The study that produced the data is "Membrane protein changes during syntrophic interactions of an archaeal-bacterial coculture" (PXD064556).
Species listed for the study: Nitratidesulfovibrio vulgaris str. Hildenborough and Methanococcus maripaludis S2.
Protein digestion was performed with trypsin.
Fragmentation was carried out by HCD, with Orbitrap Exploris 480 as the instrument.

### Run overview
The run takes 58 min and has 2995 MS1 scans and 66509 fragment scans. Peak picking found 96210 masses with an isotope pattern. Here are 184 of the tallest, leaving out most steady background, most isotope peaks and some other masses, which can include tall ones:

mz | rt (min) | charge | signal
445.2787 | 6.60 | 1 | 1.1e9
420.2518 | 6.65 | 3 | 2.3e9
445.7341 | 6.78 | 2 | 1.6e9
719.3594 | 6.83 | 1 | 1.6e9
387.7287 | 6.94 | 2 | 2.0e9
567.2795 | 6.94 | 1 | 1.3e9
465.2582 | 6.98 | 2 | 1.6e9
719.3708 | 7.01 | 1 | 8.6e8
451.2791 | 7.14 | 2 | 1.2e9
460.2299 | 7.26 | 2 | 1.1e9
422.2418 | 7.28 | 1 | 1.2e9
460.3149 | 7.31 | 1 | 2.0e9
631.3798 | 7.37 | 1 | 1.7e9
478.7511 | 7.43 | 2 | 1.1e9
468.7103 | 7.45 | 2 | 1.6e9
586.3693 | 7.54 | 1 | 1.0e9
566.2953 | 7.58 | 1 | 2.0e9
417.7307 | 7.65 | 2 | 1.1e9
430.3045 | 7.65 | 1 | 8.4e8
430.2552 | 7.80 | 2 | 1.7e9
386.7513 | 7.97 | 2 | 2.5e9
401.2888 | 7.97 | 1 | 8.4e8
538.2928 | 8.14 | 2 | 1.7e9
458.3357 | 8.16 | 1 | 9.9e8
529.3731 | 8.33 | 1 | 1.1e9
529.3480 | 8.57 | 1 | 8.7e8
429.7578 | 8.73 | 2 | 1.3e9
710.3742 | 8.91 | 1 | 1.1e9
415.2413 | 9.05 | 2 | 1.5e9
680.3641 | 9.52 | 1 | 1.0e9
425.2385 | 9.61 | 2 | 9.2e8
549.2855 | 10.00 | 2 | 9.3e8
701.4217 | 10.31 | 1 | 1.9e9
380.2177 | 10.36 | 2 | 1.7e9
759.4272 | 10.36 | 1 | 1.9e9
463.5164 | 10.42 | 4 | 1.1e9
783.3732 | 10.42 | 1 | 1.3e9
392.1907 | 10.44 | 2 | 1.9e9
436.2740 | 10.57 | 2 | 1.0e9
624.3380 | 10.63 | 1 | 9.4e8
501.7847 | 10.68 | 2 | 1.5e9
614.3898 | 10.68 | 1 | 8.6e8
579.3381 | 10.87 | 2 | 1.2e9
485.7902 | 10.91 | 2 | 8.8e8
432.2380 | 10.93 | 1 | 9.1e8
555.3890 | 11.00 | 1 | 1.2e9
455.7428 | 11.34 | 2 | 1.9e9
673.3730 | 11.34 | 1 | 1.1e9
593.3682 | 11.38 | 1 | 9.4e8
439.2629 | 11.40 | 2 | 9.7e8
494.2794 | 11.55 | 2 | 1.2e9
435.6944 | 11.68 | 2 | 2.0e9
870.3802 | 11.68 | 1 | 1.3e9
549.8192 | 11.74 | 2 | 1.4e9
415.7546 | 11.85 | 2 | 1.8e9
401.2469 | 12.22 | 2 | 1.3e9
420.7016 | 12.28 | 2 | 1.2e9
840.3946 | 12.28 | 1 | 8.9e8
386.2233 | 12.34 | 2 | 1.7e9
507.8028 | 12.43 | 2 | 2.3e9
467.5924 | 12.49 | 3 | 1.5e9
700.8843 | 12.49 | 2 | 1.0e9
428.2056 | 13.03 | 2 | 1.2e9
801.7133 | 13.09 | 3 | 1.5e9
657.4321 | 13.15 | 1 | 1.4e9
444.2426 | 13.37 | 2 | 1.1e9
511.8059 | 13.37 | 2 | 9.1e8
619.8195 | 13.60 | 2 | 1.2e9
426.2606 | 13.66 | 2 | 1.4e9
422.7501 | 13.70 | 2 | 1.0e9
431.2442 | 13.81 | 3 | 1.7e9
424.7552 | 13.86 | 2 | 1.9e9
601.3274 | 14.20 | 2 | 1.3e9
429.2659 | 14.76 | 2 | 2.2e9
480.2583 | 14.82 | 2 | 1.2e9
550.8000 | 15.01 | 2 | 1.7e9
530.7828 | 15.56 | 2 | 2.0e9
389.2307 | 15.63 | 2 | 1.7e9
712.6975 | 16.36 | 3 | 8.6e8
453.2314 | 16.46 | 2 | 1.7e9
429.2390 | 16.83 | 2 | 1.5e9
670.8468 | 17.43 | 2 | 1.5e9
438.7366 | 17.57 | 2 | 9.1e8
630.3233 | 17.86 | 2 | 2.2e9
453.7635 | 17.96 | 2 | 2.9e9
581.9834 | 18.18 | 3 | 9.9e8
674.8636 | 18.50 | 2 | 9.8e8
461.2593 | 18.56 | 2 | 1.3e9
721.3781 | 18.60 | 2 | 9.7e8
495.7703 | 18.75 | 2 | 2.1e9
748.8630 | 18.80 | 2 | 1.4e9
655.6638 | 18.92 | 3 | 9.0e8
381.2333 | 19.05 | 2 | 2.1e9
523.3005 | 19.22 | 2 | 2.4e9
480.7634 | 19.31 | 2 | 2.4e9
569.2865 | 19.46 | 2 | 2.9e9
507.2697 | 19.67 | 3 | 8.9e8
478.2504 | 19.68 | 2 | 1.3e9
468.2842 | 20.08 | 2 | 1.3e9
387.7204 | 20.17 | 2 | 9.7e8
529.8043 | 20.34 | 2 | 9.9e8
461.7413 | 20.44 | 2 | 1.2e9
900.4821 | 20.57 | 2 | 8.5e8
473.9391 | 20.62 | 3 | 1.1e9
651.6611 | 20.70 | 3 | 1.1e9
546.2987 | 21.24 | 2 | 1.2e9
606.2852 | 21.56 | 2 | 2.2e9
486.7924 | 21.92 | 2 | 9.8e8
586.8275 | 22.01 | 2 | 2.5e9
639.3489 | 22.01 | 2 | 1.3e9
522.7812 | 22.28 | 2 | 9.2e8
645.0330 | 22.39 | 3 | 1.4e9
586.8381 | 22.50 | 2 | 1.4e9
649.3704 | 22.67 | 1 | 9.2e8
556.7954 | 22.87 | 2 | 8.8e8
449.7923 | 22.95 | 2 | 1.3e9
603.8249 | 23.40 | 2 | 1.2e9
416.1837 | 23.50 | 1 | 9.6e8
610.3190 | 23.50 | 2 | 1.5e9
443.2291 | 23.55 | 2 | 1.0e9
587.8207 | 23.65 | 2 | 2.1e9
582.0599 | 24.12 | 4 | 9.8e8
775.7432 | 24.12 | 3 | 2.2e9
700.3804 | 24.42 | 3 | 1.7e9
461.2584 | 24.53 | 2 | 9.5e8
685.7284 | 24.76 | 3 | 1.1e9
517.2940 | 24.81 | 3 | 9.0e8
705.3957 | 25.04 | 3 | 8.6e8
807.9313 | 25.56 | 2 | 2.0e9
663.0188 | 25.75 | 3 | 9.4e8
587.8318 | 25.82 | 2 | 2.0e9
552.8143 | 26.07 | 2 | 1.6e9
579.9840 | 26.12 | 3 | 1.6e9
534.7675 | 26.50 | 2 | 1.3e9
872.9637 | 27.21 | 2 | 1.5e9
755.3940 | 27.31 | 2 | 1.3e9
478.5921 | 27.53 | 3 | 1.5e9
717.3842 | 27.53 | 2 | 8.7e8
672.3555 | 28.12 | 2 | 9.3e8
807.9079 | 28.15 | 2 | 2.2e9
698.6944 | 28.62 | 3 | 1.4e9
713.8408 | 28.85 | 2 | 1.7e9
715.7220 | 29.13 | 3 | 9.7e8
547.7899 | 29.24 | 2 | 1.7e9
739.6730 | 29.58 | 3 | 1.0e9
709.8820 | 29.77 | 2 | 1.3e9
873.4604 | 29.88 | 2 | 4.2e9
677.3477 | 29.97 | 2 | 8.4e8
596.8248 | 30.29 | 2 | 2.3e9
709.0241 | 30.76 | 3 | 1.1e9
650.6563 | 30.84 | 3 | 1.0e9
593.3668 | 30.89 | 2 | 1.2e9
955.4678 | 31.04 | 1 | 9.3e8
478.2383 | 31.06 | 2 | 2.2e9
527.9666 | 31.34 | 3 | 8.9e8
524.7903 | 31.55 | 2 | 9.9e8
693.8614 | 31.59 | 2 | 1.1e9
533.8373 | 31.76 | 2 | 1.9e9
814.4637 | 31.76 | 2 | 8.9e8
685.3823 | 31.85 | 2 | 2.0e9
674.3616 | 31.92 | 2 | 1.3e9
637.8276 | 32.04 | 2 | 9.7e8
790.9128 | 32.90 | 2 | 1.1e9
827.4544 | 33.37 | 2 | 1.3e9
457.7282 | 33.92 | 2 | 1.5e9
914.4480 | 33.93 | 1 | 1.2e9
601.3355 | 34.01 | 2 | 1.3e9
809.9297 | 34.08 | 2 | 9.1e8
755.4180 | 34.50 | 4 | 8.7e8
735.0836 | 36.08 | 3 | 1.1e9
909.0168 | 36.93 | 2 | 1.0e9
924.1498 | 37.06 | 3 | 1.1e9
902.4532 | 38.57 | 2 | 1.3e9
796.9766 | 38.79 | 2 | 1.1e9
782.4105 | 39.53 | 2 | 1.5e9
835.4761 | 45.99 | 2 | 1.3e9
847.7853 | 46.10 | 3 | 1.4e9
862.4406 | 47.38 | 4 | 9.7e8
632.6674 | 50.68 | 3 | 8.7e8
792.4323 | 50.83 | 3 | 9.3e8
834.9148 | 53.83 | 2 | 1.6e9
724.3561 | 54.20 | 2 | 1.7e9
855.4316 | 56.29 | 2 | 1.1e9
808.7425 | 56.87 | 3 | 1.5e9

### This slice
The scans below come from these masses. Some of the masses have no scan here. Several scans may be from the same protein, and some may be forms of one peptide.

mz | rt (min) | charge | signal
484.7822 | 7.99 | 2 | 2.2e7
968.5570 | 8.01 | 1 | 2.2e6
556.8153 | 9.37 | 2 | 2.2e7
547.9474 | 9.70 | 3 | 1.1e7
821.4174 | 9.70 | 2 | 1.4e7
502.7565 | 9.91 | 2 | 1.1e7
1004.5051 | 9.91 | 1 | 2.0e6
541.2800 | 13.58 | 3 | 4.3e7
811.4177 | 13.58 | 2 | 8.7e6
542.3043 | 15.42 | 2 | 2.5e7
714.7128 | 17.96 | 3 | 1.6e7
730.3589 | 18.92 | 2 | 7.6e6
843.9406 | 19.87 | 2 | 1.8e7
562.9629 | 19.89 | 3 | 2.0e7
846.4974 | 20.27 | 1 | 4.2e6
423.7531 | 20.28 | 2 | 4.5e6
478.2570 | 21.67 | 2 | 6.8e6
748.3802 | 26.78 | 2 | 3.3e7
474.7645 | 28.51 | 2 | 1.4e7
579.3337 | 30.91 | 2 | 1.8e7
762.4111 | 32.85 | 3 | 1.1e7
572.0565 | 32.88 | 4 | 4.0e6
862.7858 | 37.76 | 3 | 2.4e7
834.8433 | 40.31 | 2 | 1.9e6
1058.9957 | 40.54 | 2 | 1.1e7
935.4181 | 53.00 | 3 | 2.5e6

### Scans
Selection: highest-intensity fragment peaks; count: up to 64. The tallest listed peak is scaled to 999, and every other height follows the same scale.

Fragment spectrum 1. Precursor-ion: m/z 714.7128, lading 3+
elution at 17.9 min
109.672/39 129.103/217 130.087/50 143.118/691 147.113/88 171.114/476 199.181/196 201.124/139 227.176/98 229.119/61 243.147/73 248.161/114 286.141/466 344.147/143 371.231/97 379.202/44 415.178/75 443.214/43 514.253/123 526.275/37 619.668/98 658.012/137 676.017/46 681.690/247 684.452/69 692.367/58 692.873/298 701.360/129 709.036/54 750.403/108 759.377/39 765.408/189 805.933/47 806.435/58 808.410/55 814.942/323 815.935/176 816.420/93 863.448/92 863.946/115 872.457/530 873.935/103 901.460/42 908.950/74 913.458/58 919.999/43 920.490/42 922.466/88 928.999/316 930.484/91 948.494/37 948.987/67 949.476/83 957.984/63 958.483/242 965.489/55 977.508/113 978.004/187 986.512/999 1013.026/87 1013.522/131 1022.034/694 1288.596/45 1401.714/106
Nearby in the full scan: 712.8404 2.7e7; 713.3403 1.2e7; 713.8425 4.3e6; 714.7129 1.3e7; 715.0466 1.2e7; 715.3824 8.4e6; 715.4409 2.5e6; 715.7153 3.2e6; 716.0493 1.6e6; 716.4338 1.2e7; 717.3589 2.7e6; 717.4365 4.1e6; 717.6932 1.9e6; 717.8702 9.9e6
Annotation: 129.103 = y1-18 | 130.087 = y1-17 | 143.118 = a1 | 147.113 = y1 | 171.114 = b3^2 | 248.161 = y2 | 658.012 = y17^3 | 709.036 = precursor-17^3 | 863.946 = b14^2 | 901.460 = y15^2 | 948.987 = y16-18^2 | 977.508 = y17-18^2 | 978.004 = y17-17^2 | 986.512 = y17^2
Best match: K(ac)GIYFENELEFVKSPATK (low)
Source protein: ATP-dependent DNA helicase Hel308 (hel308, A0A7J9S9P5, Methanococcus maripaludis), if the peptide is right

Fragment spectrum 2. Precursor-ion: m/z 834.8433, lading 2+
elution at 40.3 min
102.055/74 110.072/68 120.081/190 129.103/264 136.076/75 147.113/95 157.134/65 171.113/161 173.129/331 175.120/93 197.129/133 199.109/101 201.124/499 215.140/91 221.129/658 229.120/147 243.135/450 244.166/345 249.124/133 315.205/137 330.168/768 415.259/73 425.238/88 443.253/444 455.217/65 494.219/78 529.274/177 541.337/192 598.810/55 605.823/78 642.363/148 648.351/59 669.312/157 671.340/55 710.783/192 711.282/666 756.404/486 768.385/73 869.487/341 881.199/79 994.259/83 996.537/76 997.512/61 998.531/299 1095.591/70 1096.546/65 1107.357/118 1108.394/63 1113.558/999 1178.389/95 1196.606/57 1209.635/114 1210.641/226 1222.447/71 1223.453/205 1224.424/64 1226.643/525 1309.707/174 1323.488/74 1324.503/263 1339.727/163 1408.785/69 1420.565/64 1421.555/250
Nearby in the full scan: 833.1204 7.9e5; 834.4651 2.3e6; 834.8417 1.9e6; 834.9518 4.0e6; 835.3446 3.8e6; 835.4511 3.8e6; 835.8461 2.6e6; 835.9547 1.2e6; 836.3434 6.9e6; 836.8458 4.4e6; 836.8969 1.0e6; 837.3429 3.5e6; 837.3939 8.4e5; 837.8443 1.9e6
Annotation: -
Best match: unknown

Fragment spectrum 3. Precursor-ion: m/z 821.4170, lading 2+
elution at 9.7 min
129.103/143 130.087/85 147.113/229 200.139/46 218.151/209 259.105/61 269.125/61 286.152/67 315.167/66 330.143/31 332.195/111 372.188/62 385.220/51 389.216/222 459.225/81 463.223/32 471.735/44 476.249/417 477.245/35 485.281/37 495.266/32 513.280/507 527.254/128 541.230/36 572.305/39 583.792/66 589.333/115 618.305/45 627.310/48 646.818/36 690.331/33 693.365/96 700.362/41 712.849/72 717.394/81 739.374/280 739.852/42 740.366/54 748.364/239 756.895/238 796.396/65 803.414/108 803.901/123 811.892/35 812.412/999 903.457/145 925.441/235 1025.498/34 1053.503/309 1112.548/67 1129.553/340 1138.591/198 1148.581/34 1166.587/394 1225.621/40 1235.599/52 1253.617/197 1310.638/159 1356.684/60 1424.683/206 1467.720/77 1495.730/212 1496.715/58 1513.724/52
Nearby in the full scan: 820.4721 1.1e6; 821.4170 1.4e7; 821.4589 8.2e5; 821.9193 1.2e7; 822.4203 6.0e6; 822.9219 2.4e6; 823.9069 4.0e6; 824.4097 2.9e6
Annotation: 129.103 = y1-18 | 130.087 = y1-17 | 147.113 = y1 | 200.139 = y2-18 | 218.151 = y2 | 259.105 = int SGN | 269.125 = b2-17 | 286.152 = b2 | 315.167 = y3-17 | 330.143 = int SGNA | 332.195 = y3 | 372.188 = y4-17 | 385.220 = b3 | 389.216 = y4 | 459.225 = y5-17 | 463.223 = b8^2 | 476.249 = y5 | 495.266 = b4-18 | 513.280 = b4 | 527.254 = b9^2 | 541.230 = int PEGEQ | 572.305 = y6-17 | 583.792 = b10^2 | 589.333 = y6 | 618.305 = b11-18^2 | 627.310 = b11^2 | 646.818 = b12-18^2 | 700.362 = y7-17 | 712.849 = b13^2 | 717.394 = y7 | 739.374 = b6 | 739.852 = b14-17^2 | 748.364 = b14^2 | 756.895 = y14^2 | 796.396 = b7 | 812.412 = precursor-18^2 | 903.457 = y9 | 925.441 = b8 | 1053.503 = b9 | 1129.553 = y11 | 1138.591 = a10 | 1148.581 = b10-18 | 1166.587 = b10 | 1225.621 = a11 | 1235.599 = b11-18 | 1253.617 = b11 | 1310.638 = b12 | 1356.684 = y13 | 1424.683 = b13 | 1467.720 = a14 | 1495.730 = b14
Best match: ERVQPEGEQISGNAK (very high)
Source protein: DNA-binding protein (DVU_1745, Q72B91, Nitratidesulfovibrio vulgaris)

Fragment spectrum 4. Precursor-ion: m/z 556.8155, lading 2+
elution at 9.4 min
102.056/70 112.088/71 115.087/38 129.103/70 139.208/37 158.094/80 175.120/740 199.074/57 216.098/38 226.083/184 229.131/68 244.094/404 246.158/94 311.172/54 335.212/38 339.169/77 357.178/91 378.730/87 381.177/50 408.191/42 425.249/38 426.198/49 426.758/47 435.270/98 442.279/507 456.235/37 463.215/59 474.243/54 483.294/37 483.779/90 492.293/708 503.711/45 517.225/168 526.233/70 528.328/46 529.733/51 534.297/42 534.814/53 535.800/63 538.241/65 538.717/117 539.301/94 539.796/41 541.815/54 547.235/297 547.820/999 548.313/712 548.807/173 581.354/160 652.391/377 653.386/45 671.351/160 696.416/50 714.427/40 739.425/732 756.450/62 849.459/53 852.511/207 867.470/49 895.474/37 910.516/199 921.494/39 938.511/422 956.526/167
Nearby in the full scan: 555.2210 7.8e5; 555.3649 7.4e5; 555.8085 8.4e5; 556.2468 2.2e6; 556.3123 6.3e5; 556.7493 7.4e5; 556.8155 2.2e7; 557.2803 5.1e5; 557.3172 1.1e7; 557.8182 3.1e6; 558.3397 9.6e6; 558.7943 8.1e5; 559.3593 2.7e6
Annotation: 102.056 = a1 | 112.088 = imm(R-17) | 158.094 = y1-17 | 175.120 = y1 | 216.098 = a2 | 226.083 = b2-18 | 229.131 = y2-17 | 244.094 = b2 | 246.158 = y2 | 335.212 = y6^2 | 339.169 = b3-18 | 357.178 = b3 | 378.730 = y7^2 | 425.249 = y4-17 | 426.198 = b4-18 | 426.758 = y8-17^2 | 435.270 = y8^2 | 442.279 = y4 | 483.294 = y9-18^2 | 483.779 = y9-17^2 | 492.293 = y9^2 | 581.354 = y5-17 | 652.391 = y6-17 | 671.351 = b6 | 739.425 = y7-17 | 756.450 = y7 | 849.459 = b8-18 | 852.511 = y8-17 | 867.470 = b8 | 910.516 = a9 | 938.511 = b9
Best match: ENLSARPVAR (very high)
Source protein: Arginine biosynthesis bifunctional protein ArgJ (argJ, P62060, Nitratidesulfovibrio vulgaris)

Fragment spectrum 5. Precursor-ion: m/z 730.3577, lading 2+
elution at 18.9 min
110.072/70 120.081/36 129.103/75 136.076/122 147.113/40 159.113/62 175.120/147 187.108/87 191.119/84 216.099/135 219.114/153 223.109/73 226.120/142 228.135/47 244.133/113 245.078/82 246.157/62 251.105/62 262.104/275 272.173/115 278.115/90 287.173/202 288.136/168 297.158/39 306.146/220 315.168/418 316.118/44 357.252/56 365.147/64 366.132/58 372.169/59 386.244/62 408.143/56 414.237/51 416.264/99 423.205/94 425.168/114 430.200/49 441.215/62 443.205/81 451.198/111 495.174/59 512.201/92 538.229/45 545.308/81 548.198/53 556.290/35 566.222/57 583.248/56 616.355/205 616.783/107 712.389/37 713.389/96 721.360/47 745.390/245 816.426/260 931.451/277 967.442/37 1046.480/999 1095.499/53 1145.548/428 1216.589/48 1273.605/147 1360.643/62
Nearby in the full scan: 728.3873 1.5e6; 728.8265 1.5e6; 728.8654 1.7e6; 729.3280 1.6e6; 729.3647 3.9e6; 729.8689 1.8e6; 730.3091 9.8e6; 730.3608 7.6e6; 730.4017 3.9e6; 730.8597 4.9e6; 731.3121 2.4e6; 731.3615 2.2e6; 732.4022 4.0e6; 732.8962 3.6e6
Annotation: 159.113 = a2 | 175.120 = y1 | 187.108 = b2 | 216.099 = int SGA | 226.120 = b3-18 | 228.135 = int GAV | 244.133 = b3 | 246.157 = y2 | 287.173 = a4 | 297.158 = b4-18 | 315.168 = b4 | 316.118 = int DAE | 386.244 = a5 | 414.237 = b5 | 416.264 = y4 | 545.308 = y5 | 721.360 = precursor-18^2 | 745.390 = y7 | 816.426 = y8 | 931.451 = y9 | 1046.480 = y10 | 1145.548 = y11 | 1216.589 = y12 | 1273.605 = y13 | 1360.643 = y14
Best match: VSGAVDDAEAEAVAR (very high)
Source protein: Arginine biosynthesis bifunctional protein ArgJ (argJ, P62060, Nitratidesulfovibrio vulgaris)

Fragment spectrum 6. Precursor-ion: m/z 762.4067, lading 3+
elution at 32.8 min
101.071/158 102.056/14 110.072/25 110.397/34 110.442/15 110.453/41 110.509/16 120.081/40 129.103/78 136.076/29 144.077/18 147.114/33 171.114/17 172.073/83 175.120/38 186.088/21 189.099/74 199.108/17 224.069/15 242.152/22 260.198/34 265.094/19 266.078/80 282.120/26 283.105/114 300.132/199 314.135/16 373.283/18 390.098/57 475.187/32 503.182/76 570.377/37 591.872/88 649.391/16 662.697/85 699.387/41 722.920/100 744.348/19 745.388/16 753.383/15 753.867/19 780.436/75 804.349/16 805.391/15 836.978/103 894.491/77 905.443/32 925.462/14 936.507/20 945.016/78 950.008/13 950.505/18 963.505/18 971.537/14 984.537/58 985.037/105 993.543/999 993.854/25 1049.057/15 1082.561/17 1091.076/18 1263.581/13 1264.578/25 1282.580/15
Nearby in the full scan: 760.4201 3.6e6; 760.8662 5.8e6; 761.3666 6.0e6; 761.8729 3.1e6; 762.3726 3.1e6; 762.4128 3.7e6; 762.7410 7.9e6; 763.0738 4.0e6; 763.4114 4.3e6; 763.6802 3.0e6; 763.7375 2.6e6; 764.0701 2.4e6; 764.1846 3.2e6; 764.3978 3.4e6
Annotation: 101.071 = imm(Q) | 102.056 = imm(E) | 120.081 = imm(F) | 144.077 = a2 | 171.114 = int PT-28 | 172.073 = b2 | 175.120 = y1 | 186.088 = int GQ | 199.108 = int PT | 282.120 = b3-18 | 283.105 = b3-17 | 300.132 = b3 | 314.135 = int PTD | 570.377 = y5 | 591.872 = y10^2 | 649.391 = y11^2 | 662.697 = y17^3 | 722.920 = y12^2 | 780.436 = y13^2 | 836.978 = y14^2 | 894.491 = y15^2 | 936.507 = y16-17^2 | 945.016 = y16^2 | 984.537 = y17-18^2 | 985.037 = y17-17^2 | 993.543 = y17^2 | 1049.057 = y18-17^2
Best match: NGQPTDLDFDTLLREPLKGR (very high)
Source protein: Arginine biosynthesis bifunctional protein ArgJ (argJ, P62060, Nitratidesulfovibrio vulgaris)

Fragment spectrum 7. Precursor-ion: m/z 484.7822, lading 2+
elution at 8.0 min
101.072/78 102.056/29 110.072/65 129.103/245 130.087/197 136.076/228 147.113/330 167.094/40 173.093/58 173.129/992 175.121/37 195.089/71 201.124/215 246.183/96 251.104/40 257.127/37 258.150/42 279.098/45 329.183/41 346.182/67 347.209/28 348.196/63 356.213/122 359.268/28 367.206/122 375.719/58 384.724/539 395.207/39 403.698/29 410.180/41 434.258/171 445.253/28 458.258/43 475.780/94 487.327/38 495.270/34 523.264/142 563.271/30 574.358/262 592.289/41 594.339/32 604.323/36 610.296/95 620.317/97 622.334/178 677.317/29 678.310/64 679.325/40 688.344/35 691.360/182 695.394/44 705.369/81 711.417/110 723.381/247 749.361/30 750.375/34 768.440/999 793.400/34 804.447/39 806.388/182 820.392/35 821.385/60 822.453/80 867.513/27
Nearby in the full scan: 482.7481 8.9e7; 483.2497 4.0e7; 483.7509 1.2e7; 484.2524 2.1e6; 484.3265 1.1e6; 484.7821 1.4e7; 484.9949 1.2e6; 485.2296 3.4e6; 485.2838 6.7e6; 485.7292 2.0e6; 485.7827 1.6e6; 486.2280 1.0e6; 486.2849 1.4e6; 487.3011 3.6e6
Annotation: 101.072 = imm(Q) | 110.072 = imm(H) | 129.103 = y1-18 | 130.087 = y1-17 | 147.113 = y1 | 167.094 = int GH-28 | 173.129 = a2 | 195.089 = int GH | 201.124 = b2 | 246.183 = y2 | 258.150 = b3 | 329.183 = int SQL | 347.209 = y6-18^2 | 356.213 = y6^2 | 359.268 = y3 | 375.719 = y7-18^2 | 384.724 = y7^2 | 395.207 = b4 | 410.180 = int GHSQ | 434.258 = y8^2 | 475.780 = precursor-18^2 | 487.327 = y4 | 574.358 = y5 | 592.289 = b6-18 | 610.296 = b6 | 705.369 = b7-18 | 711.417 = y6 | 723.381 = b7 | 768.440 = y7 | 804.447 = b8-18 | 822.453 = b8 | 867.513 = y8
Best match: TVGHSQLVK (very high)
Source protein: Arginine biosynthesis bifunctional protein ArgJ (argJ, P62060, Nitratidesulfovibrio vulgaris)

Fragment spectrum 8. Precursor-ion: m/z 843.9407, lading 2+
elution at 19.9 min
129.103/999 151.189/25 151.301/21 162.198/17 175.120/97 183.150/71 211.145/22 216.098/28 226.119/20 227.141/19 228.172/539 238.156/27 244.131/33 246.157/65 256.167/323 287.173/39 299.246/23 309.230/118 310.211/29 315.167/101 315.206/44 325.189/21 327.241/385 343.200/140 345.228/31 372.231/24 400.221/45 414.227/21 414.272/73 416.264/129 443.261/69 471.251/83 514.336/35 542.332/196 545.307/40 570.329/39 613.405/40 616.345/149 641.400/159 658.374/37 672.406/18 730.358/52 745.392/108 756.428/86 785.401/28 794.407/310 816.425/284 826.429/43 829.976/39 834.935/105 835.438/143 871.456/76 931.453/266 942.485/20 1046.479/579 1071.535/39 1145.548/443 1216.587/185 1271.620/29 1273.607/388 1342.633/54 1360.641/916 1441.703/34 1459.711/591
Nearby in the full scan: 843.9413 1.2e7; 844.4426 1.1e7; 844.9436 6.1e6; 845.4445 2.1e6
Compared with scan 5, the neutral mass is about 227.17 Da heavier. The peaks in common include scan 5's y7, y8, y9, y10, y11, y12, y13 and y14. Shifted by that mass: scan 5's b2 to 414.272 (b4 here), b4 to 542.332 (b6 here), b5 to 641.400 (b7 here).
Annotation: 175.120 = y1 | 211.145 = b2-17 | 216.098 = int SGA | 226.119 = int VSG-18 | 228.172 = b2 | 244.131 = int VSG | 246.157 = y2 | 299.246 = a3 | 309.230 = b3-18 | 310.211 = b3-17 | 315.167 = int VSGA | 315.206 = int KVS | 327.241 = b3 | 345.228 = y3 | 414.272 = b4 | 416.264 = y4 | 514.336 = a6 | 542.332 = b6 | 545.307 = y5 | 613.405 = a7 | 616.345 = y6 | 641.400 = b7 | 730.358 = y15^2 | 745.392 = y7 | 756.428 = b8 | 785.401 = y16-18^2 | 794.407 = y16^2 | 816.425 = y8 | 834.935 = precursor-18^2 | 835.438 = precursor-18^2 isotope | 871.456 = b9 | 931.453 = y9 | 942.485 = b10 | 1046.479 = y10 | 1071.535 = b11 | 1145.548 = y11 | 1216.587 = y12 | 1271.620 = b13 | 1273.607 = y13 | 1360.641 = y14 | 1459.711 = y15
Best match: VKVSGAVDDAEAEAVAR (very high)
Source protein: Arginine biosynthesis bifunctional protein ArgJ (argJ, P62060, Nitratidesulfovibrio vulgaris)

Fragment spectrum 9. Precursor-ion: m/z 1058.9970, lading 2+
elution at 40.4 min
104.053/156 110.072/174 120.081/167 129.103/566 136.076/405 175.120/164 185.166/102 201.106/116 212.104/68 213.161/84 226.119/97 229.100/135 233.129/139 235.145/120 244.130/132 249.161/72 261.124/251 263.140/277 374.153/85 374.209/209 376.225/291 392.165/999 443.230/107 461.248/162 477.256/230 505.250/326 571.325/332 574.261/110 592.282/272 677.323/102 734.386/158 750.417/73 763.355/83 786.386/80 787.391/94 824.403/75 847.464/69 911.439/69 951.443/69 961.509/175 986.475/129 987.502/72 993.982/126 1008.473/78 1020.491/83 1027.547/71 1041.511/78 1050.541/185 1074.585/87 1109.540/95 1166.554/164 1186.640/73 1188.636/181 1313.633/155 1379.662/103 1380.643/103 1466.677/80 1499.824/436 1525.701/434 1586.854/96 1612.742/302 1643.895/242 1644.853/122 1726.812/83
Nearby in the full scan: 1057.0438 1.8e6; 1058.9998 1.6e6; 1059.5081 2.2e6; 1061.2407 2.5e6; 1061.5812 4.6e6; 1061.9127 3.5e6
Annotation: -
Best match: not identified
A peptide near this m/z would explain some peaks: YVLVGSPTLNINLYPEVAR, 2+, precursor 1059.59. Ions: 175.120 = y1 | 263.140 = b2 | 376.225 = b3 | 734.386 = y6 | 847.464 = y7 | 961.509 = y8 | 1188.636 = y10 | 1499.824 = y13 | 1586.854 = y14

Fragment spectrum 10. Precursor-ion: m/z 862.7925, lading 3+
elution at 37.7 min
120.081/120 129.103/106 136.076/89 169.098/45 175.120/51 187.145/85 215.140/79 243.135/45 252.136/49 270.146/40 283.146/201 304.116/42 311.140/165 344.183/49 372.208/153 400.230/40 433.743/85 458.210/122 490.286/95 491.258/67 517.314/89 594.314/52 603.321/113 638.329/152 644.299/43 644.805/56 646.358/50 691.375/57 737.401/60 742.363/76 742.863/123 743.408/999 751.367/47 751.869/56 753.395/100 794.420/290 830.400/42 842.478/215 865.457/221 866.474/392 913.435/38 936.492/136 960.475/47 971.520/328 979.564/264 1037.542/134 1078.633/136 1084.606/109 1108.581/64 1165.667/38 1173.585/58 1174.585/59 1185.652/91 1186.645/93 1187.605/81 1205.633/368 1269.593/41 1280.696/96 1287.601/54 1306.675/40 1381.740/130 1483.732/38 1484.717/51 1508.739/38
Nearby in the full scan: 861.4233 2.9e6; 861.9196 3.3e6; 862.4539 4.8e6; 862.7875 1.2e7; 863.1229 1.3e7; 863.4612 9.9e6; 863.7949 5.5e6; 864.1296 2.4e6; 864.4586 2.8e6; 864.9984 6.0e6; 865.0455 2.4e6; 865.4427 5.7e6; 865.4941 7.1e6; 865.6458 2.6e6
Annotation: 120.081 = imm(F) | 169.098 = int PA | 175.120 = y1 | 252.136 = int TPA-18 | 270.146 = int TPA | 304.116 = int SDT | 433.743 = b8^2 | 490.286 = b9^2 | 491.258 = y4 | 594.314 = y12-18^2 | 603.321 = y12^2 | 638.329 = y5 | 691.375 = b13^2 | 737.401 = y6 | 753.395 = b7 | 794.420 = y7 | 865.457 = y8 | 866.474 = b8 | 936.492 = y9 | 979.564 = b9 | 1037.542 = y10 | 1078.633 = b10 | 1108.581 = y11 | 1165.667 = b11 | 1205.633 = y12 | 1280.696 = b12 | 1306.675 = y13 | 1381.740 = b13 | 1508.739 = y15
Best match: EARPDLALIVSDTPATAAGVFTTNR (very high)
Source protein: Arginine biosynthesis bifunctional protein ArgJ (argJ, P62060, Nitratidesulfovibrio vulgaris)
Probably mixed in: FYFIKEGEGDTLTIEVPEASLAR, 3+, precursor 862.45. Ions: 311.140 = b2 | 458.210 = b3 | 517.314 = y5 | 646.358 = y6 | 743.408 = y7 | 842.478 = y8 | 971.520 = y9 | 1084.606 = y10 | 1185.652 = y11 | 1287.601 = b11

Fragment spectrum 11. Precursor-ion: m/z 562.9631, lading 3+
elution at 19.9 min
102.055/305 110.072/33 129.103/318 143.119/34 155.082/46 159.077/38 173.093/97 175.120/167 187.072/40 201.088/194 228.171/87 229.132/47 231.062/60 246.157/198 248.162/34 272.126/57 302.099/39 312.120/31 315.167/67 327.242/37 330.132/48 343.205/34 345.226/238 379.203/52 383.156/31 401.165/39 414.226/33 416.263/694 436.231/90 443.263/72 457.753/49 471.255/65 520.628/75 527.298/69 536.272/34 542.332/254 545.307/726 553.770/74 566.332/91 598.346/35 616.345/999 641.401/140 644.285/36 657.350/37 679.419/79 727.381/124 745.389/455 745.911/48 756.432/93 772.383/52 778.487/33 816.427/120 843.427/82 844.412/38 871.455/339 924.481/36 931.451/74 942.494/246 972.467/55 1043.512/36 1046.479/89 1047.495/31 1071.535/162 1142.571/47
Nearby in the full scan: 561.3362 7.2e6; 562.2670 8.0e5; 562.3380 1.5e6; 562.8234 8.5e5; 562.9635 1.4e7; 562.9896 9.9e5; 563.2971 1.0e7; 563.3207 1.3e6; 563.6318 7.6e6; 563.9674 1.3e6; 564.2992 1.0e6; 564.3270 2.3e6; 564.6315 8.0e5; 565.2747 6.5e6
The same neutral mass as scan 8, in a different charge state and at about the same time. Recurring here: that scan's y3, y4, y5, y6, y7, y8, y9 and y10.
Annotation: 102.055 = imm(E) | 159.077 = int DA-28 | 173.093 = int AE-28 | 175.120 = y1 | 187.072 = int DA | 201.088 = int AE | 228.171 = b2 | 229.132 = y2-17 | 231.062 = int DD | 246.157 = y2 | 272.126 = int AEA | 302.099 = int DDA | 315.167 = int VSGA | 327.242 = b3 | 330.132 = int VDD | 345.226 = y3 | 401.165 = int AVDD | 416.263 = y4 | 436.231 = b9^2 | 527.298 = y5-18 | 536.272 = b11^2 | 542.332 = b6 | 545.307 = y5 | 616.345 = y6 | 641.401 = b7 | 727.381 = y7-18 | 745.389 = y7 | 756.432 = b8 | 816.427 = y8 | 871.455 = b9 | 924.481 = b10-18 | 931.451 = y9 | 942.494 = b10 | 1046.479 = y10 | 1071.535 = b11 | 1142.571 = b12
Best match: VKVSGAVDDAEAEAVAR (high); or KVVSGAVDDAEAEAVAR (very low)
These differ by one swap of neighbours.
Source protein: Arginine biosynthesis bifunctional protein ArgJ (argJ, P62060, Nitratidesulfovibrio vulgaris)

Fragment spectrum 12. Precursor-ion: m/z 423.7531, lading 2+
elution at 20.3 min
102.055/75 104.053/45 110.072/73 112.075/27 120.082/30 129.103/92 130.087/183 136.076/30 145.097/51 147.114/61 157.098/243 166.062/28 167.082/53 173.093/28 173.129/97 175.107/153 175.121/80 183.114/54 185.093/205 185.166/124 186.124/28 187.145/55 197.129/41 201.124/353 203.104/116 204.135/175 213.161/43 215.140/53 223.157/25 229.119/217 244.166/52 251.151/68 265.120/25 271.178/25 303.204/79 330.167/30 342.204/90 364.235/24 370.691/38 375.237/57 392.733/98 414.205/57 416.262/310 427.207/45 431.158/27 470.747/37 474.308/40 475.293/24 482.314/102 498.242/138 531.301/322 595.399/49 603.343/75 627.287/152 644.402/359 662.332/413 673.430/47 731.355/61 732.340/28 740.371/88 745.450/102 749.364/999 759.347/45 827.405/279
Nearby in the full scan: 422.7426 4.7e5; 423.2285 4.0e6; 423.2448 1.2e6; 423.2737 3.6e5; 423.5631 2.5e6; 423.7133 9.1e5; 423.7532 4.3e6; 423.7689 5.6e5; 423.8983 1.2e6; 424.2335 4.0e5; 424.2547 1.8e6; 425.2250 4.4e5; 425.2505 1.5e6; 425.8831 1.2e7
Annotation: 129.103 = y1-18 | 130.087 = y1-17 | 147.114 = y1 | 175.107 = a2 | 185.093 = b2-18 | 186.124 = y2-18 | 203.104 = b2 | 204.135 = y2 | 303.204 = y3 | 644.402 = y6 | 745.450 = y7
Best match: TTLDLVGK (very high)
Source protein: Arginine biosynthesis bifunctional protein ArgJ (argJ, P62060, Nitratidesulfovibrio vulgaris)
Probably mixed in: VEVLSLEAHDR, 3+, precursor 423.23. Ions: 175.121 = y1 | 229.119 = b2 | 427.207 = y3 | 498.242 = y4 | 627.287 = y5 | 740.371 = y6 | 827.405 = y7

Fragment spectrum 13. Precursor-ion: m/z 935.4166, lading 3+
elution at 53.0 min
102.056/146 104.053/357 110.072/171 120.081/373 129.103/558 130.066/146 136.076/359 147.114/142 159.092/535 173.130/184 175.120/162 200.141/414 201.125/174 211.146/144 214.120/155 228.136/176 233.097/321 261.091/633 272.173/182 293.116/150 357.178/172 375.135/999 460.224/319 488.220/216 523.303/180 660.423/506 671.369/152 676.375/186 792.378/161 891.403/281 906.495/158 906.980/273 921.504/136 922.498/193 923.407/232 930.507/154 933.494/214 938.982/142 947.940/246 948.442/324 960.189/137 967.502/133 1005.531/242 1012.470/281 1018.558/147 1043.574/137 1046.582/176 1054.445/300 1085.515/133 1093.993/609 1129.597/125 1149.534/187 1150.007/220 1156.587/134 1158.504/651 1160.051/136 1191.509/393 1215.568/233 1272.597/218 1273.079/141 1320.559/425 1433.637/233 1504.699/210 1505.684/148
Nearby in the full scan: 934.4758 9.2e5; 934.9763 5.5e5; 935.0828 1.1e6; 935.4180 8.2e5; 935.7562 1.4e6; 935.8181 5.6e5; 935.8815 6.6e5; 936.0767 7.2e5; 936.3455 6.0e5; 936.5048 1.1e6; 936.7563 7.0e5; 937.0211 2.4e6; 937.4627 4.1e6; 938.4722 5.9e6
Annotation: 102.056 = imm(E) | 104.053 = imm(M) | 110.072 = imm(H) | 136.076 = imm(Y) | 175.120 = y1 | 200.141 = int NI-28 | 228.136 = int NI | 233.097 = a2 | 261.091 = b2 | 272.173 = y2 | 293.116 = int EY | 357.178 = int ENI | 375.135 = b3 | 460.224 = a4 | 488.220 = b4 | 792.378 = y6 | 891.403 = y14^2 | 923.407 = y7 | 947.940 = y15^2 | 948.442 = y15^2 isotope | 1012.470 = y16^2 | 1054.445 = y8 | 1093.993 = y17^2 | 1150.007 = y18-17^2 | 1158.504 = y18^2 | 1191.509 = y9 | 1320.559 = y10 | 1433.637 = y11
Best match: MENIEYEINYAIEHMMENNYPR isolated at M+1 (very high)
Source protein: Phosphoribosylformylglycinamidine cyclo-ligase (HNP87_000854, A0A7J9PRC7, Methanococcus maripaludis)

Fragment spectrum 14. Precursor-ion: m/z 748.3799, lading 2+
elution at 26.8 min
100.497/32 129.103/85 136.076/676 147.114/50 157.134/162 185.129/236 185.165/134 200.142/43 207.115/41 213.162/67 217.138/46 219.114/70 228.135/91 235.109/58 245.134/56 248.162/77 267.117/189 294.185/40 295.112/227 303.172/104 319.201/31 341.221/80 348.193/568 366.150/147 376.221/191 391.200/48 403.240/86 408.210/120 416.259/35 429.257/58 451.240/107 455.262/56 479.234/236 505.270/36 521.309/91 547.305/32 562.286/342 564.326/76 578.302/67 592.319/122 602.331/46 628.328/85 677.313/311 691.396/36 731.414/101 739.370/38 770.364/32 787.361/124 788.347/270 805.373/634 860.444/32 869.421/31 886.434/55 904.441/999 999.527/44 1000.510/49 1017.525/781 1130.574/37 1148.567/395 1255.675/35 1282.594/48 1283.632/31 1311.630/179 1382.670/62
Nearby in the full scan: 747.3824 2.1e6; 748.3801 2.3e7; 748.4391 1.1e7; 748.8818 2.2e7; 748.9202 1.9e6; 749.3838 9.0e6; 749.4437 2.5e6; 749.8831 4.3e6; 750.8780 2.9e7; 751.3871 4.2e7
Annotation: 129.103 = y1-18 | 136.076 = imm(Y) | 147.114 = y1 | 157.134 = a2 | 185.129 = b2 | 185.165 = int LV-28 | 200.142 = int VQ-28 | 207.115 = int AY-28 | 213.162 = int LV | 217.138 = int ML-28 | 228.135 = int VQ | 235.109 = int AY | 245.134 = int ML | 248.162 = y2 | 267.117 = int YM-28 | 295.112 = int YM | 319.201 = y3 | 341.221 = int LVQ | 348.193 = b3 | 366.150 = int AYM | 376.221 = y4 | 451.240 = a4 | 479.234 = b4 | 562.286 = y6 | 564.326 = a5 | 592.319 = b5 | 677.313 = y7 | 739.370 = precursor-18^2 | 787.361 = y8-18 | 788.347 = y8-17 | 805.373 = y8 | 886.434 = y9-18 | 904.441 = y9 | 1017.525 = y10 | 1148.567 = y11 | 1311.630 = y12 | 1382.670 = y13
Best match: LAYMLVQDGEGATK (very high)
Source protein: Arginine biosynthesis bifunctional protein ArgJ (argJ, P62060, Nitratidesulfovibrio vulgaris)

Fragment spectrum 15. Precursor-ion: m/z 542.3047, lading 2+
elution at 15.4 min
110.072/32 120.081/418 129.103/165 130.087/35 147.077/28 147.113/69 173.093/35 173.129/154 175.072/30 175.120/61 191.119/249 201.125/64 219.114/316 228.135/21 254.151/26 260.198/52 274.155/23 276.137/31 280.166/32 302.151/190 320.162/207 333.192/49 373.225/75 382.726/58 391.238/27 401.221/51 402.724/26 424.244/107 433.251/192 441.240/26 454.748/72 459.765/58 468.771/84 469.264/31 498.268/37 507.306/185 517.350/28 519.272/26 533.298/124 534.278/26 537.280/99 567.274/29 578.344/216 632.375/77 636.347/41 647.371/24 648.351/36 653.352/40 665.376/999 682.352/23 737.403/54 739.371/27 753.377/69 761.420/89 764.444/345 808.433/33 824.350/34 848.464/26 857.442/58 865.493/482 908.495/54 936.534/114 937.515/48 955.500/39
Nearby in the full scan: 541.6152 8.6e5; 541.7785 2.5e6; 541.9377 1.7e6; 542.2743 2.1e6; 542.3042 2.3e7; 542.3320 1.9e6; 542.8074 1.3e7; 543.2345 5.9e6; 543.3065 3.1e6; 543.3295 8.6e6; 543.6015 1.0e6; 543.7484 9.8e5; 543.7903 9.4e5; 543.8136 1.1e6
Annotation: 120.081 = imm(F) | 129.103 = y1-18 | 130.087 = y1-17 | 147.113 = y1 | 173.093 = int AT | 173.129 = int TV-28 | 191.119 = a2 | 201.125 = int TV | 219.114 = b2 | 276.137 = int AGF | 302.151 = b3-18 | 320.162 = b3 | 333.192 = y6^2 | 382.726 = y7^2 | 401.221 = b4-18 | 424.244 = y8-18^2 | 433.251 = y8^2 | 459.765 = y9-18^2 | 468.771 = y9^2 | 507.306 = y4 | 533.298 = precursor-18^2 | 578.344 = y5 | 647.371 = y6-18 | 648.351 = y6-17 | 665.376 = y6 | 764.444 = y7 | 848.464 = y8-17 | 865.493 = y8 | 936.534 = y9
Best match: FATVSAGFRK (very high)
Source protein: Arginine biosynthesis bifunctional protein ArgJ (argJ, P62060, Nitratidesulfovibrio vulgaris)

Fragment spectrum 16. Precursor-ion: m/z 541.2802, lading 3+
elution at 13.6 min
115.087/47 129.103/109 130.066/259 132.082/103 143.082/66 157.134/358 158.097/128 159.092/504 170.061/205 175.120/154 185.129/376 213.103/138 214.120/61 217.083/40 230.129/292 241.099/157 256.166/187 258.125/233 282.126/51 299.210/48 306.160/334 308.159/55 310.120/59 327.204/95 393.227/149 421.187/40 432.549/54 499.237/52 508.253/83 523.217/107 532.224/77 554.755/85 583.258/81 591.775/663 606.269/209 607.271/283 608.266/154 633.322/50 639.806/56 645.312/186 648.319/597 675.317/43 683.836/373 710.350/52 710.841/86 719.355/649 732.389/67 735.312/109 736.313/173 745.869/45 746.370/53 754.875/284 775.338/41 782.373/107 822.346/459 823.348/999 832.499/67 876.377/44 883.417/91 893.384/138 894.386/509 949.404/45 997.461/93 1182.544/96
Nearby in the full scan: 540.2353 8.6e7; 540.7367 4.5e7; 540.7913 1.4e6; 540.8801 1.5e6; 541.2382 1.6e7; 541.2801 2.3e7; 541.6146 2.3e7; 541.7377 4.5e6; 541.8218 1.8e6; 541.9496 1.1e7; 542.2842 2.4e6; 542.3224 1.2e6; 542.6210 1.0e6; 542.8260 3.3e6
Annotation: 115.087 = int AA-28 | 143.082 = int AA | 157.134 = a2 | 175.120 = y1 | 185.129 = b2 | 214.120 = int AAA | 256.166 = b3 | 299.210 = a4 | 327.204 = b4 | 393.227 = y3 | 499.237 = y8^2 | 508.253 = y4 | 554.755 = y9-17^2 | 583.258 = y10-17^2 | 591.775 = y10^2 | 639.806 = y11-17^2 | 645.312 = y5 | 648.319 = y11^2 | 675.317 = y12-17^2 | 683.836 = y12^2 | 710.350 = y13-18^2 | 710.841 = y13-17^2 | 719.355 = y13^2 | 745.869 = y14-18^2 | 746.370 = y14-18^2 isotope | 754.875 = y14^2 | 782.373 = y6 | 883.417 = y7 | 997.461 = y8 | 1182.544 = y10
Best match: LAAALGQNTHHDFAR (very high)
Source protein: Arginine biosynthesis bifunctional protein ArgJ (argJ, P62060, Nitratidesulfovibrio vulgaris)
Probably mixed in: WASEGQDMR, 2+, precursor 540.24. Ions: 258.125 = b2 | 306.160 = y2 | 421.187 = y3 | 606.269 = y5 | 735.312 = y6 | 822.346 = y7 | 893.384 = y8

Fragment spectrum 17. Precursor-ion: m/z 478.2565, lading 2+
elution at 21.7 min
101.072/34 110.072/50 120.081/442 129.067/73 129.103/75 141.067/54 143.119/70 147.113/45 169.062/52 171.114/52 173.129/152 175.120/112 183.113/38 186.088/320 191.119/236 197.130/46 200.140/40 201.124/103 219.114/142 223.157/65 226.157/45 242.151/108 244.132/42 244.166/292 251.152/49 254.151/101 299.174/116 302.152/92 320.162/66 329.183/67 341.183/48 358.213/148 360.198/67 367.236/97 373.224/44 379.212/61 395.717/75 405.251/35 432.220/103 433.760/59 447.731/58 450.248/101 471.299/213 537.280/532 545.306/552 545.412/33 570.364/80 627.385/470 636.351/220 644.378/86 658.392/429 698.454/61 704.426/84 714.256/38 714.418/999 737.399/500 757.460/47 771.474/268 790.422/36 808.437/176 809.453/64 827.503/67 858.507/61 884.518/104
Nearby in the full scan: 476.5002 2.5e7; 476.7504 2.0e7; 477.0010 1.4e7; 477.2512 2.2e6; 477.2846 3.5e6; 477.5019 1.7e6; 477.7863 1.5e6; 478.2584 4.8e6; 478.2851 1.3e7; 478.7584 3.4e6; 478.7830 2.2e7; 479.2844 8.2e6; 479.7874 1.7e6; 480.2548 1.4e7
Relative to scan 15, this peptide measures about 128.10 Da lighter. Recurring here: that scan's b2 and b3. Shifted by that mass: scan 15's y4 to 379.212 (y3 here), y5 to 450.248 (y4 here), y6 to 537.280 (y5 here), y7 to 636.351 (y6 here), y8 to 737.399 (y7 here).
Annotation: 120.081 = imm(F) | 175.120 = y1 | 191.119 = a2 | 219.114 = b2 | 302.152 = b3-18 | 320.162 = b3 | 360.198 = y7-18^2 | 379.212 = y3 | 395.717 = y8-18^2 | 450.248 = y4 | 537.280 = y5 | 636.351 = y6 | 737.399 = y7 | 790.422 = y8-18 | 808.437 = y8
Best match: FATVSAGFR (very high)
Source protein: Arginine biosynthesis bifunctional protein ArgJ (argJ, P62060, Nitratidesulfovibrio vulgaris)

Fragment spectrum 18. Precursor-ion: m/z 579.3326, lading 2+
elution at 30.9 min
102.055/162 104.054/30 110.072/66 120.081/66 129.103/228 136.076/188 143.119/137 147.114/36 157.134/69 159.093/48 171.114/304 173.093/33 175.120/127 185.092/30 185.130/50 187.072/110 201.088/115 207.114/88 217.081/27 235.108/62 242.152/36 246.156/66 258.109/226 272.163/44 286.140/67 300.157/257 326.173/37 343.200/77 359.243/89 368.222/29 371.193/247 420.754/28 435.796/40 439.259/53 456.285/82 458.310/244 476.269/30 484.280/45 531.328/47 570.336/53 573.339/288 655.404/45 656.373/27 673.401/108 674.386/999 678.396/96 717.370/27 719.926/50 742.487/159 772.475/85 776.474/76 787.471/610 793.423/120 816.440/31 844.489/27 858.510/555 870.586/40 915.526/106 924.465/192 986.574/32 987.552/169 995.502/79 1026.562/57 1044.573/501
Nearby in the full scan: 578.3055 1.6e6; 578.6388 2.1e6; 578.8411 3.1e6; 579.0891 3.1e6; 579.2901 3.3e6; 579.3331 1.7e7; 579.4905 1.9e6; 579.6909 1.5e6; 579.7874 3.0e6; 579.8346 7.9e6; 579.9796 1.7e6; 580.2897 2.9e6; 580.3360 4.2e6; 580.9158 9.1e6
Annotation: 102.055 = imm(E) | 143.119 = a2 | 157.134 = int AL-28 | 171.114 = b2 | 173.093 = int EA-28 | 175.120 = y1 | 185.130 = int AL | 187.072 = int GE | 201.088 = int EA | 217.081 = int TD | 246.156 = y2 | 258.109 = int GEA | 272.163 = a3 | 300.157 = b3 | 343.200 = a4 | 359.243 = y3 | 371.193 = b4 | 420.754 = y8-18^2 | 456.285 = a5 | 458.310 = y4 | 484.280 = b5 | 573.339 = y5 | 656.373 = y6-18 | 674.386 = y6 | 787.471 = y7 | 858.510 = y8 | 987.552 = y9 | 1026.562 = y10-18 | 1044.573 = y10
Best match: LGEALTDVLAR (very high)
Source protein: Arginine biosynthesis bifunctional protein ArgJ (argJ, P62060, Nitratidesulfovibrio vulgaris)
Probably mixed in: YAMDFTLAAR, 2+, precursor 579.79. Ions: 235.108 = b2 | 531.328 = y5 | 678.396 = y6 | 793.423 = y7 | 924.465 = y8 | 995.502 = y9

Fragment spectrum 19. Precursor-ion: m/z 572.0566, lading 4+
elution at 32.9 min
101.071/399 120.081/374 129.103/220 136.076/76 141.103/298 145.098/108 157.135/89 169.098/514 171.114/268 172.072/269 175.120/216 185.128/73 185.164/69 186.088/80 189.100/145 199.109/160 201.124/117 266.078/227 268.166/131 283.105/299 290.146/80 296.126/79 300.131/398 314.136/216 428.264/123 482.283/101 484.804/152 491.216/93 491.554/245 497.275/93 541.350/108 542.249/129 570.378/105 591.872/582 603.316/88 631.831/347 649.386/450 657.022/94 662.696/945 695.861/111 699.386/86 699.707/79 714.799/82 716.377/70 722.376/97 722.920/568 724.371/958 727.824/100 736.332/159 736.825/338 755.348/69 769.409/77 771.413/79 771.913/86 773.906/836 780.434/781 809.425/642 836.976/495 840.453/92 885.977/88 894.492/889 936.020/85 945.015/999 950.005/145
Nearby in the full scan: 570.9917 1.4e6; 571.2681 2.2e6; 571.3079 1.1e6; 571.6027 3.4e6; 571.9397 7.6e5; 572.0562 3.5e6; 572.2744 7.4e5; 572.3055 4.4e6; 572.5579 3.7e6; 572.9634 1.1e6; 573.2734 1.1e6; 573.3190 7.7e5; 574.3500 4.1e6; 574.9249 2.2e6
The same neutral mass as scan 6, in a different charge state and at about the same time. Recurring here: that scan's y10^2, y11^2, y12^2, y13^2, y14^2, y15^2, y16^2 and y17^3.
Annotation: 101.071 = imm(Q) | 120.081 = imm(F) | 171.114 = int PT-28 | 172.072 = b2 | 175.120 = y1 | 186.088 = int GQ | 199.109 = int PT | 283.105 = b3-17 | 296.126 = int PTD-18 | 300.131 = b3 | 314.136 = int PTD | 428.264 = y7^2 | 482.283 = y12^3 | 484.804 = y8^2 | 491.216 = int DLDF | 497.275 = y17^4 | 541.350 = y9^2 | 542.249 = int PTDLD | 570.378 = y5 | 591.872 = y10^2 | 649.386 = y11^2 | 662.696 = y17^3 | 722.920 = y12^2 | 780.434 = y13^2 | 836.976 = y14^2 | 885.977 = y15-17^2 | 894.492 = y15^2 | 945.015 = y16^2
Best match: NGQPTDLDFDTLLREPLKGR (very high)
Source protein: Arginine biosynthesis bifunctional protein ArgJ (argJ, P62060, Nitratidesulfovibrio vulgaris)

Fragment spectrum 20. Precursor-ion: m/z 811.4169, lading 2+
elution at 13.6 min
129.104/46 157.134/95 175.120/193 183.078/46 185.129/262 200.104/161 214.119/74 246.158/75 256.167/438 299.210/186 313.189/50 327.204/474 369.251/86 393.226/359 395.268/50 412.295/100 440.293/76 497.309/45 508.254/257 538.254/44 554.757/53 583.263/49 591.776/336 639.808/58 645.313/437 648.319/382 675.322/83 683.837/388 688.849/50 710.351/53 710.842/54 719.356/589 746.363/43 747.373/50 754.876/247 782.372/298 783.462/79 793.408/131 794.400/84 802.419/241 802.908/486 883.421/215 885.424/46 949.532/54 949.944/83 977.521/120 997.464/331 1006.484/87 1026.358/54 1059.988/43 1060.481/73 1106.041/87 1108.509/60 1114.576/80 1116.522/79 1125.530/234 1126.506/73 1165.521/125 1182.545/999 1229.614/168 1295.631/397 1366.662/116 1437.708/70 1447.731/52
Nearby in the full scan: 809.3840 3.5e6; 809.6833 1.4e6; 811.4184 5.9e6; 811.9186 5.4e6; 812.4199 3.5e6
The same neutral mass as scan 16, in a different charge state and at about the same time. Shared peaks include scan 16's y7, y8, y10, y10^2, y11^2, y12^2, y13^2 and y14^2.
Annotation: 157.134 = a2 | 175.120 = y1 | 185.129 = b2 | 214.119 = int AAA | 246.158 = y2 | 256.167 = b3 | 299.210 = a4 | 313.189 = int AALG | 327.204 = b4 | 393.226 = y3 | 412.295 = a5 | 440.293 = b5 | 497.309 = b6 | 508.254 = y4 | 554.757 = y9-17^2 | 583.263 = y10-17^2 | 591.776 = y10^2 | 639.808 = y11-17^2 | 645.313 = y5 | 648.319 = y11^2 | 675.322 = y12-17^2 | 683.837 = y12^2 | 688.849 = b13^2 | 710.351 = y13-18^2 | 710.842 = y13-17^2 | 719.356 = y13^2 | 746.363 = y14-17^2 | 754.876 = y14^2 | 782.372 = y6 | 802.419 = precursor-18^2 | 802.908 = precursor-17^2 | 883.421 = y7 | 949.532 = a10 | 977.521 = b10 | 997.464 = y8 | 1114.576 = b11 | 1125.530 = y9 | 1165.521 = y10-17 | 1182.545 = y10 | 1229.614 = b12 | 1295.631 = y11 | 1366.662 = y12 | 1437.708 = y13
Best match: LAAALGQNTHHDFAR (very high)
Source protein: Arginine biosynthesis bifunctional protein ArgJ (argJ, P62060, Nitratidesulfovibrio vulgaris)

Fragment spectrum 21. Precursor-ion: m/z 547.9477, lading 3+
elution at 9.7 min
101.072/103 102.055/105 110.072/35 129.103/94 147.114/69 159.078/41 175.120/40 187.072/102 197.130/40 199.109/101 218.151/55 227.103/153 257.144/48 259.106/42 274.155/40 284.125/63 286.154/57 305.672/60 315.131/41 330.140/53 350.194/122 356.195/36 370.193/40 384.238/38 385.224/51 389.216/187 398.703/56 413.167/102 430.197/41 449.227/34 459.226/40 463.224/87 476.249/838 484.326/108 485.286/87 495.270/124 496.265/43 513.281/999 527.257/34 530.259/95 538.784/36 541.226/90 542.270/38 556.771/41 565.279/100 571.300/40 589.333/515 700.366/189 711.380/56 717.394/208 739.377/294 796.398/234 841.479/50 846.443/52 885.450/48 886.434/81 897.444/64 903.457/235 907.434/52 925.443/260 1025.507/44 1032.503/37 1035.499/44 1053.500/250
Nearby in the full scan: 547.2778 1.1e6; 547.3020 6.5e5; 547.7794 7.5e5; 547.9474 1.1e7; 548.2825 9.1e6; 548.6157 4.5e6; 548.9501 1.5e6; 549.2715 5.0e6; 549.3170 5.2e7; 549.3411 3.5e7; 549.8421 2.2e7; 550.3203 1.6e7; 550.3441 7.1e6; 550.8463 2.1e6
Same neutral mass as scan 3, at another charge and at about the same time. The peaks in common include scan 3's b9^2, y1, y2, y4, y5, y6, y7 and y9.
Annotation: 101.072 = imm(Q) | 102.055 = a1 | 129.103 = y1-18 | 147.114 = y1 | 159.078 = int EG-28 | 187.072 = int EG | 199.109 = int PE-28 | 218.151 = y2 | 227.103 = int PE | 257.144 = b4^2 | 259.106 = int SGN | 284.125 = int PEG | 286.154 = b2 | 305.672 = b5^2 | 315.131 = int GEQ | 330.140 = int SGNA | 350.194 = y7-18^2 | 370.193 = b6^2 | 384.238 = int RVQ | 385.224 = b3 | 389.216 = y4 | 398.703 = b7^2 | 413.167 = int PEGE | 459.226 = y5-17 | 463.224 = b8^2 | 476.249 = y5 | 485.286 = a4 | 495.270 = b4-18 | 513.281 = b4 | 527.257 = b9^2 | 541.226 = int PEGEQ | 542.270 = precursor-17^3 | 556.771 = y11-17^2 | 565.279 = y11^2 | 589.333 = y6 | 700.366 = y7-17 | 711.380 = a6 | 717.394 = y7 | 739.377 = b6 | 796.398 = b7 | 846.443 = y8 | 885.450 = y9-18 | 886.434 = y9-17 | 897.444 = a8 | 903.457 = y9 | 907.434 = b8-18 | 925.443 = b8 | 1025.507 = a9 | 1032.503 = y10 | 1035.499 = b9-18 | 1053.500 = b9
Best match: ERVQPEGEQISGNAK (very high)
Source protein: DNA-binding protein (DVU_1745, Q72B91, Nitratidesulfovibrio vulgaris)

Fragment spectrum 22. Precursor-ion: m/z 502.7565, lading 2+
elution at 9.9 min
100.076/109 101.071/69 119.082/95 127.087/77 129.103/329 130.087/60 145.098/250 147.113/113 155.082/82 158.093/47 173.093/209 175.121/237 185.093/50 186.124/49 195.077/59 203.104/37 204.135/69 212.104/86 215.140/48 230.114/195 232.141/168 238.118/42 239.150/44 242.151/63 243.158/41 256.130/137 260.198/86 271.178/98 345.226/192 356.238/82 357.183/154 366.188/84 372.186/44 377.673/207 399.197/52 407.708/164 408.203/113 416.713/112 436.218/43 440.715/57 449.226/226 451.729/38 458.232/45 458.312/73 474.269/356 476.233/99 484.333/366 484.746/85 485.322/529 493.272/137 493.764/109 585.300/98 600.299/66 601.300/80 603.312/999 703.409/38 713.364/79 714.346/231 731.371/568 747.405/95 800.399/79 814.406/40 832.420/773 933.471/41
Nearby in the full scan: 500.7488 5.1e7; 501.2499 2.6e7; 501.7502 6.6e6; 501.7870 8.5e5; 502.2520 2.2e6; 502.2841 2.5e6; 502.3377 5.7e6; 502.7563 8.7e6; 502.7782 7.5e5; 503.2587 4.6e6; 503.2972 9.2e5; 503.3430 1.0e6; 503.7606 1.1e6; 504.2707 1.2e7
Annotation: 101.071 = imm(Q) | 145.098 = a2 | 155.082 = b2-18 | 158.093 = y1-17 | 173.093 = b2 | 175.121 = y1 | 185.093 = int TT-18 | 203.104 = int TT | 212.104 = int TQ-18 | 230.114 = int TQ | 232.141 = y2 | 256.130 = b3-18 | 345.226 = y3 | 357.183 = y6-18^2 | 366.188 = y6^2 | 407.708 = y7-18^2 | 408.203 = y7-17^2 | 416.713 = y7^2 | 458.232 = y8-18^2 | 474.269 = y4 | 585.300 = y5-18 | 603.312 = y5 | 713.364 = y6-18 | 714.346 = y6-17 | 731.371 = y6 | 814.406 = y7-18 | 832.420 = y7 | 933.471 = y8
Best match: ATTQEELGR (very high)
Source protein: DNA-binding protein (DVU_1745, Q72B91, Nitratidesulfovibrio vulgaris)

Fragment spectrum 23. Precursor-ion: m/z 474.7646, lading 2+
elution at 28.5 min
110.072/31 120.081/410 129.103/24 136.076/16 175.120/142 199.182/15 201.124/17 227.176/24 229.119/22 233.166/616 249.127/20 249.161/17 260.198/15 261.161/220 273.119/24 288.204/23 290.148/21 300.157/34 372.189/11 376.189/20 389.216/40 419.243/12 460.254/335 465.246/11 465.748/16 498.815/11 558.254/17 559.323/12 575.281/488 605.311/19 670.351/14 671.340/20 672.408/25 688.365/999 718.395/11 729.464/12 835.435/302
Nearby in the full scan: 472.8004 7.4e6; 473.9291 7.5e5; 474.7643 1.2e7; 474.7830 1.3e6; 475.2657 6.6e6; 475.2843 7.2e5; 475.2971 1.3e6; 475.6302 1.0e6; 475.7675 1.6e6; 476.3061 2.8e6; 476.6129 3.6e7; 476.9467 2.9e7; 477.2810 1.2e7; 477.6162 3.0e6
Annotation: 120.081 = imm(F) | 175.120 = y1 | 201.124 = int LD-28 | 229.119 = int LD | 233.166 = a2 | 261.161 = b2 | 273.119 = y2-17 | 290.148 = y2 | 300.157 = int LDA | 372.189 = y3-17 | 376.189 = int FLD | 389.216 = y3 | 460.254 = y4 | 558.254 = y5-17 | 575.281 = y5 | 670.351 = y6-18 | 671.340 = y6-17 | 688.365 = y6 | 835.435 = y7
Best match: LFLDAVDR (very high)
Source protein: Arginine biosynthesis bifunctional protein ArgJ (argJ, P62060, Nitratidesulfovibrio vulgaris)

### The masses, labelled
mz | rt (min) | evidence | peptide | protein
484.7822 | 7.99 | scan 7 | TVGHSQLVK | argJ
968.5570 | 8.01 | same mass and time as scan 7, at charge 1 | TVGHSQLVK | argJ
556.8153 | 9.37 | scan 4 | ENLSARPVAR | argJ
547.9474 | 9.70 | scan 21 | ERVQPEGEQISGNAK | DNA-binding protein (Q72B91)
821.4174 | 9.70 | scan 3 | ERVQPEGEQISGNAK | DNA-binding protein (Q72B91)
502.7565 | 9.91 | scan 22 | ATTQEELGR | DNA-binding protein (Q72B91)
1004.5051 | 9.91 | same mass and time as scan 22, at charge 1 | ATTQEELGR | DNA-binding protein (Q72B91)
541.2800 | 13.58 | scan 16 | LAAALGQNTHHDFAR | argJ
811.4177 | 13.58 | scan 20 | LAAALGQNTHHDFAR | argJ
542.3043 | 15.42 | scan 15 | FATVSAGFRK | argJ
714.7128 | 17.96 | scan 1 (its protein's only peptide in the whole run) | K(ac)GIYFENELEFVKSPATK (uncertain) | hel308, if the peptide is right (rests on one peptide)
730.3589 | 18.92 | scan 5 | VSGAVDDAEAEAVAR | argJ
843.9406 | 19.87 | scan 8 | VKVSGAVDDAEAEAVAR | argJ
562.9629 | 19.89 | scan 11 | VKVSGAVDDAEAEAVAR | argJ
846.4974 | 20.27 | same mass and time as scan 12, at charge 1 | TTLDLVGK | argJ
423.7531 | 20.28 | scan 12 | TTLDLVGK | argJ
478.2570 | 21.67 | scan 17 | FATVSAGFR | argJ
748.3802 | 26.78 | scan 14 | LAYMLVQDGEGATK | argJ
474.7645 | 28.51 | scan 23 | LFLDAVDR | argJ
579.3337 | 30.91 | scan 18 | LGEALTDVLAR | argJ
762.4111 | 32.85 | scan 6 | NGQPTDLDFDTLLREPLKGR | argJ
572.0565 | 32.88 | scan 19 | NGQPTDLDFDTLLREPLKGR | argJ
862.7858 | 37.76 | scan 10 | EARPDLALIVSDTPATAAGVFTTNR | argJ
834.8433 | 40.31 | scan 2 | unlabelled | -
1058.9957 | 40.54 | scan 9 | unlabelled | -
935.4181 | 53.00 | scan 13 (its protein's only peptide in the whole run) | MENIEYEINYAIEHMMENNYPR isolated at M+1 | Phosphoribosylformylglycinamidine cyclo-ligase (A0A7J9PRC7) (rests on one peptide)

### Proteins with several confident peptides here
- Scans 3, 21 and 22: 2 peptides of DNA-binding protein (DVU_1745, Q72B91, Nitratidesulfovibrio vulgaris). These scans cover residues 30-38 and 163-177 of its 179 residues.
- Scans 4, 5, 6, 7, 8, 10, 11, 12, 14, 15, 16, 17, 18, 19, 20 and 23: 13 peptides of Arginine biosynthesis bifunctional protein ArgJ (argJ, P62060, Nitratidesulfovibrio vulgaris). These scans cover residues 10-44, 55-64, 87-94, 127-141, 201-208, 245-269, 273-298 and 339-358 of its 393 residues.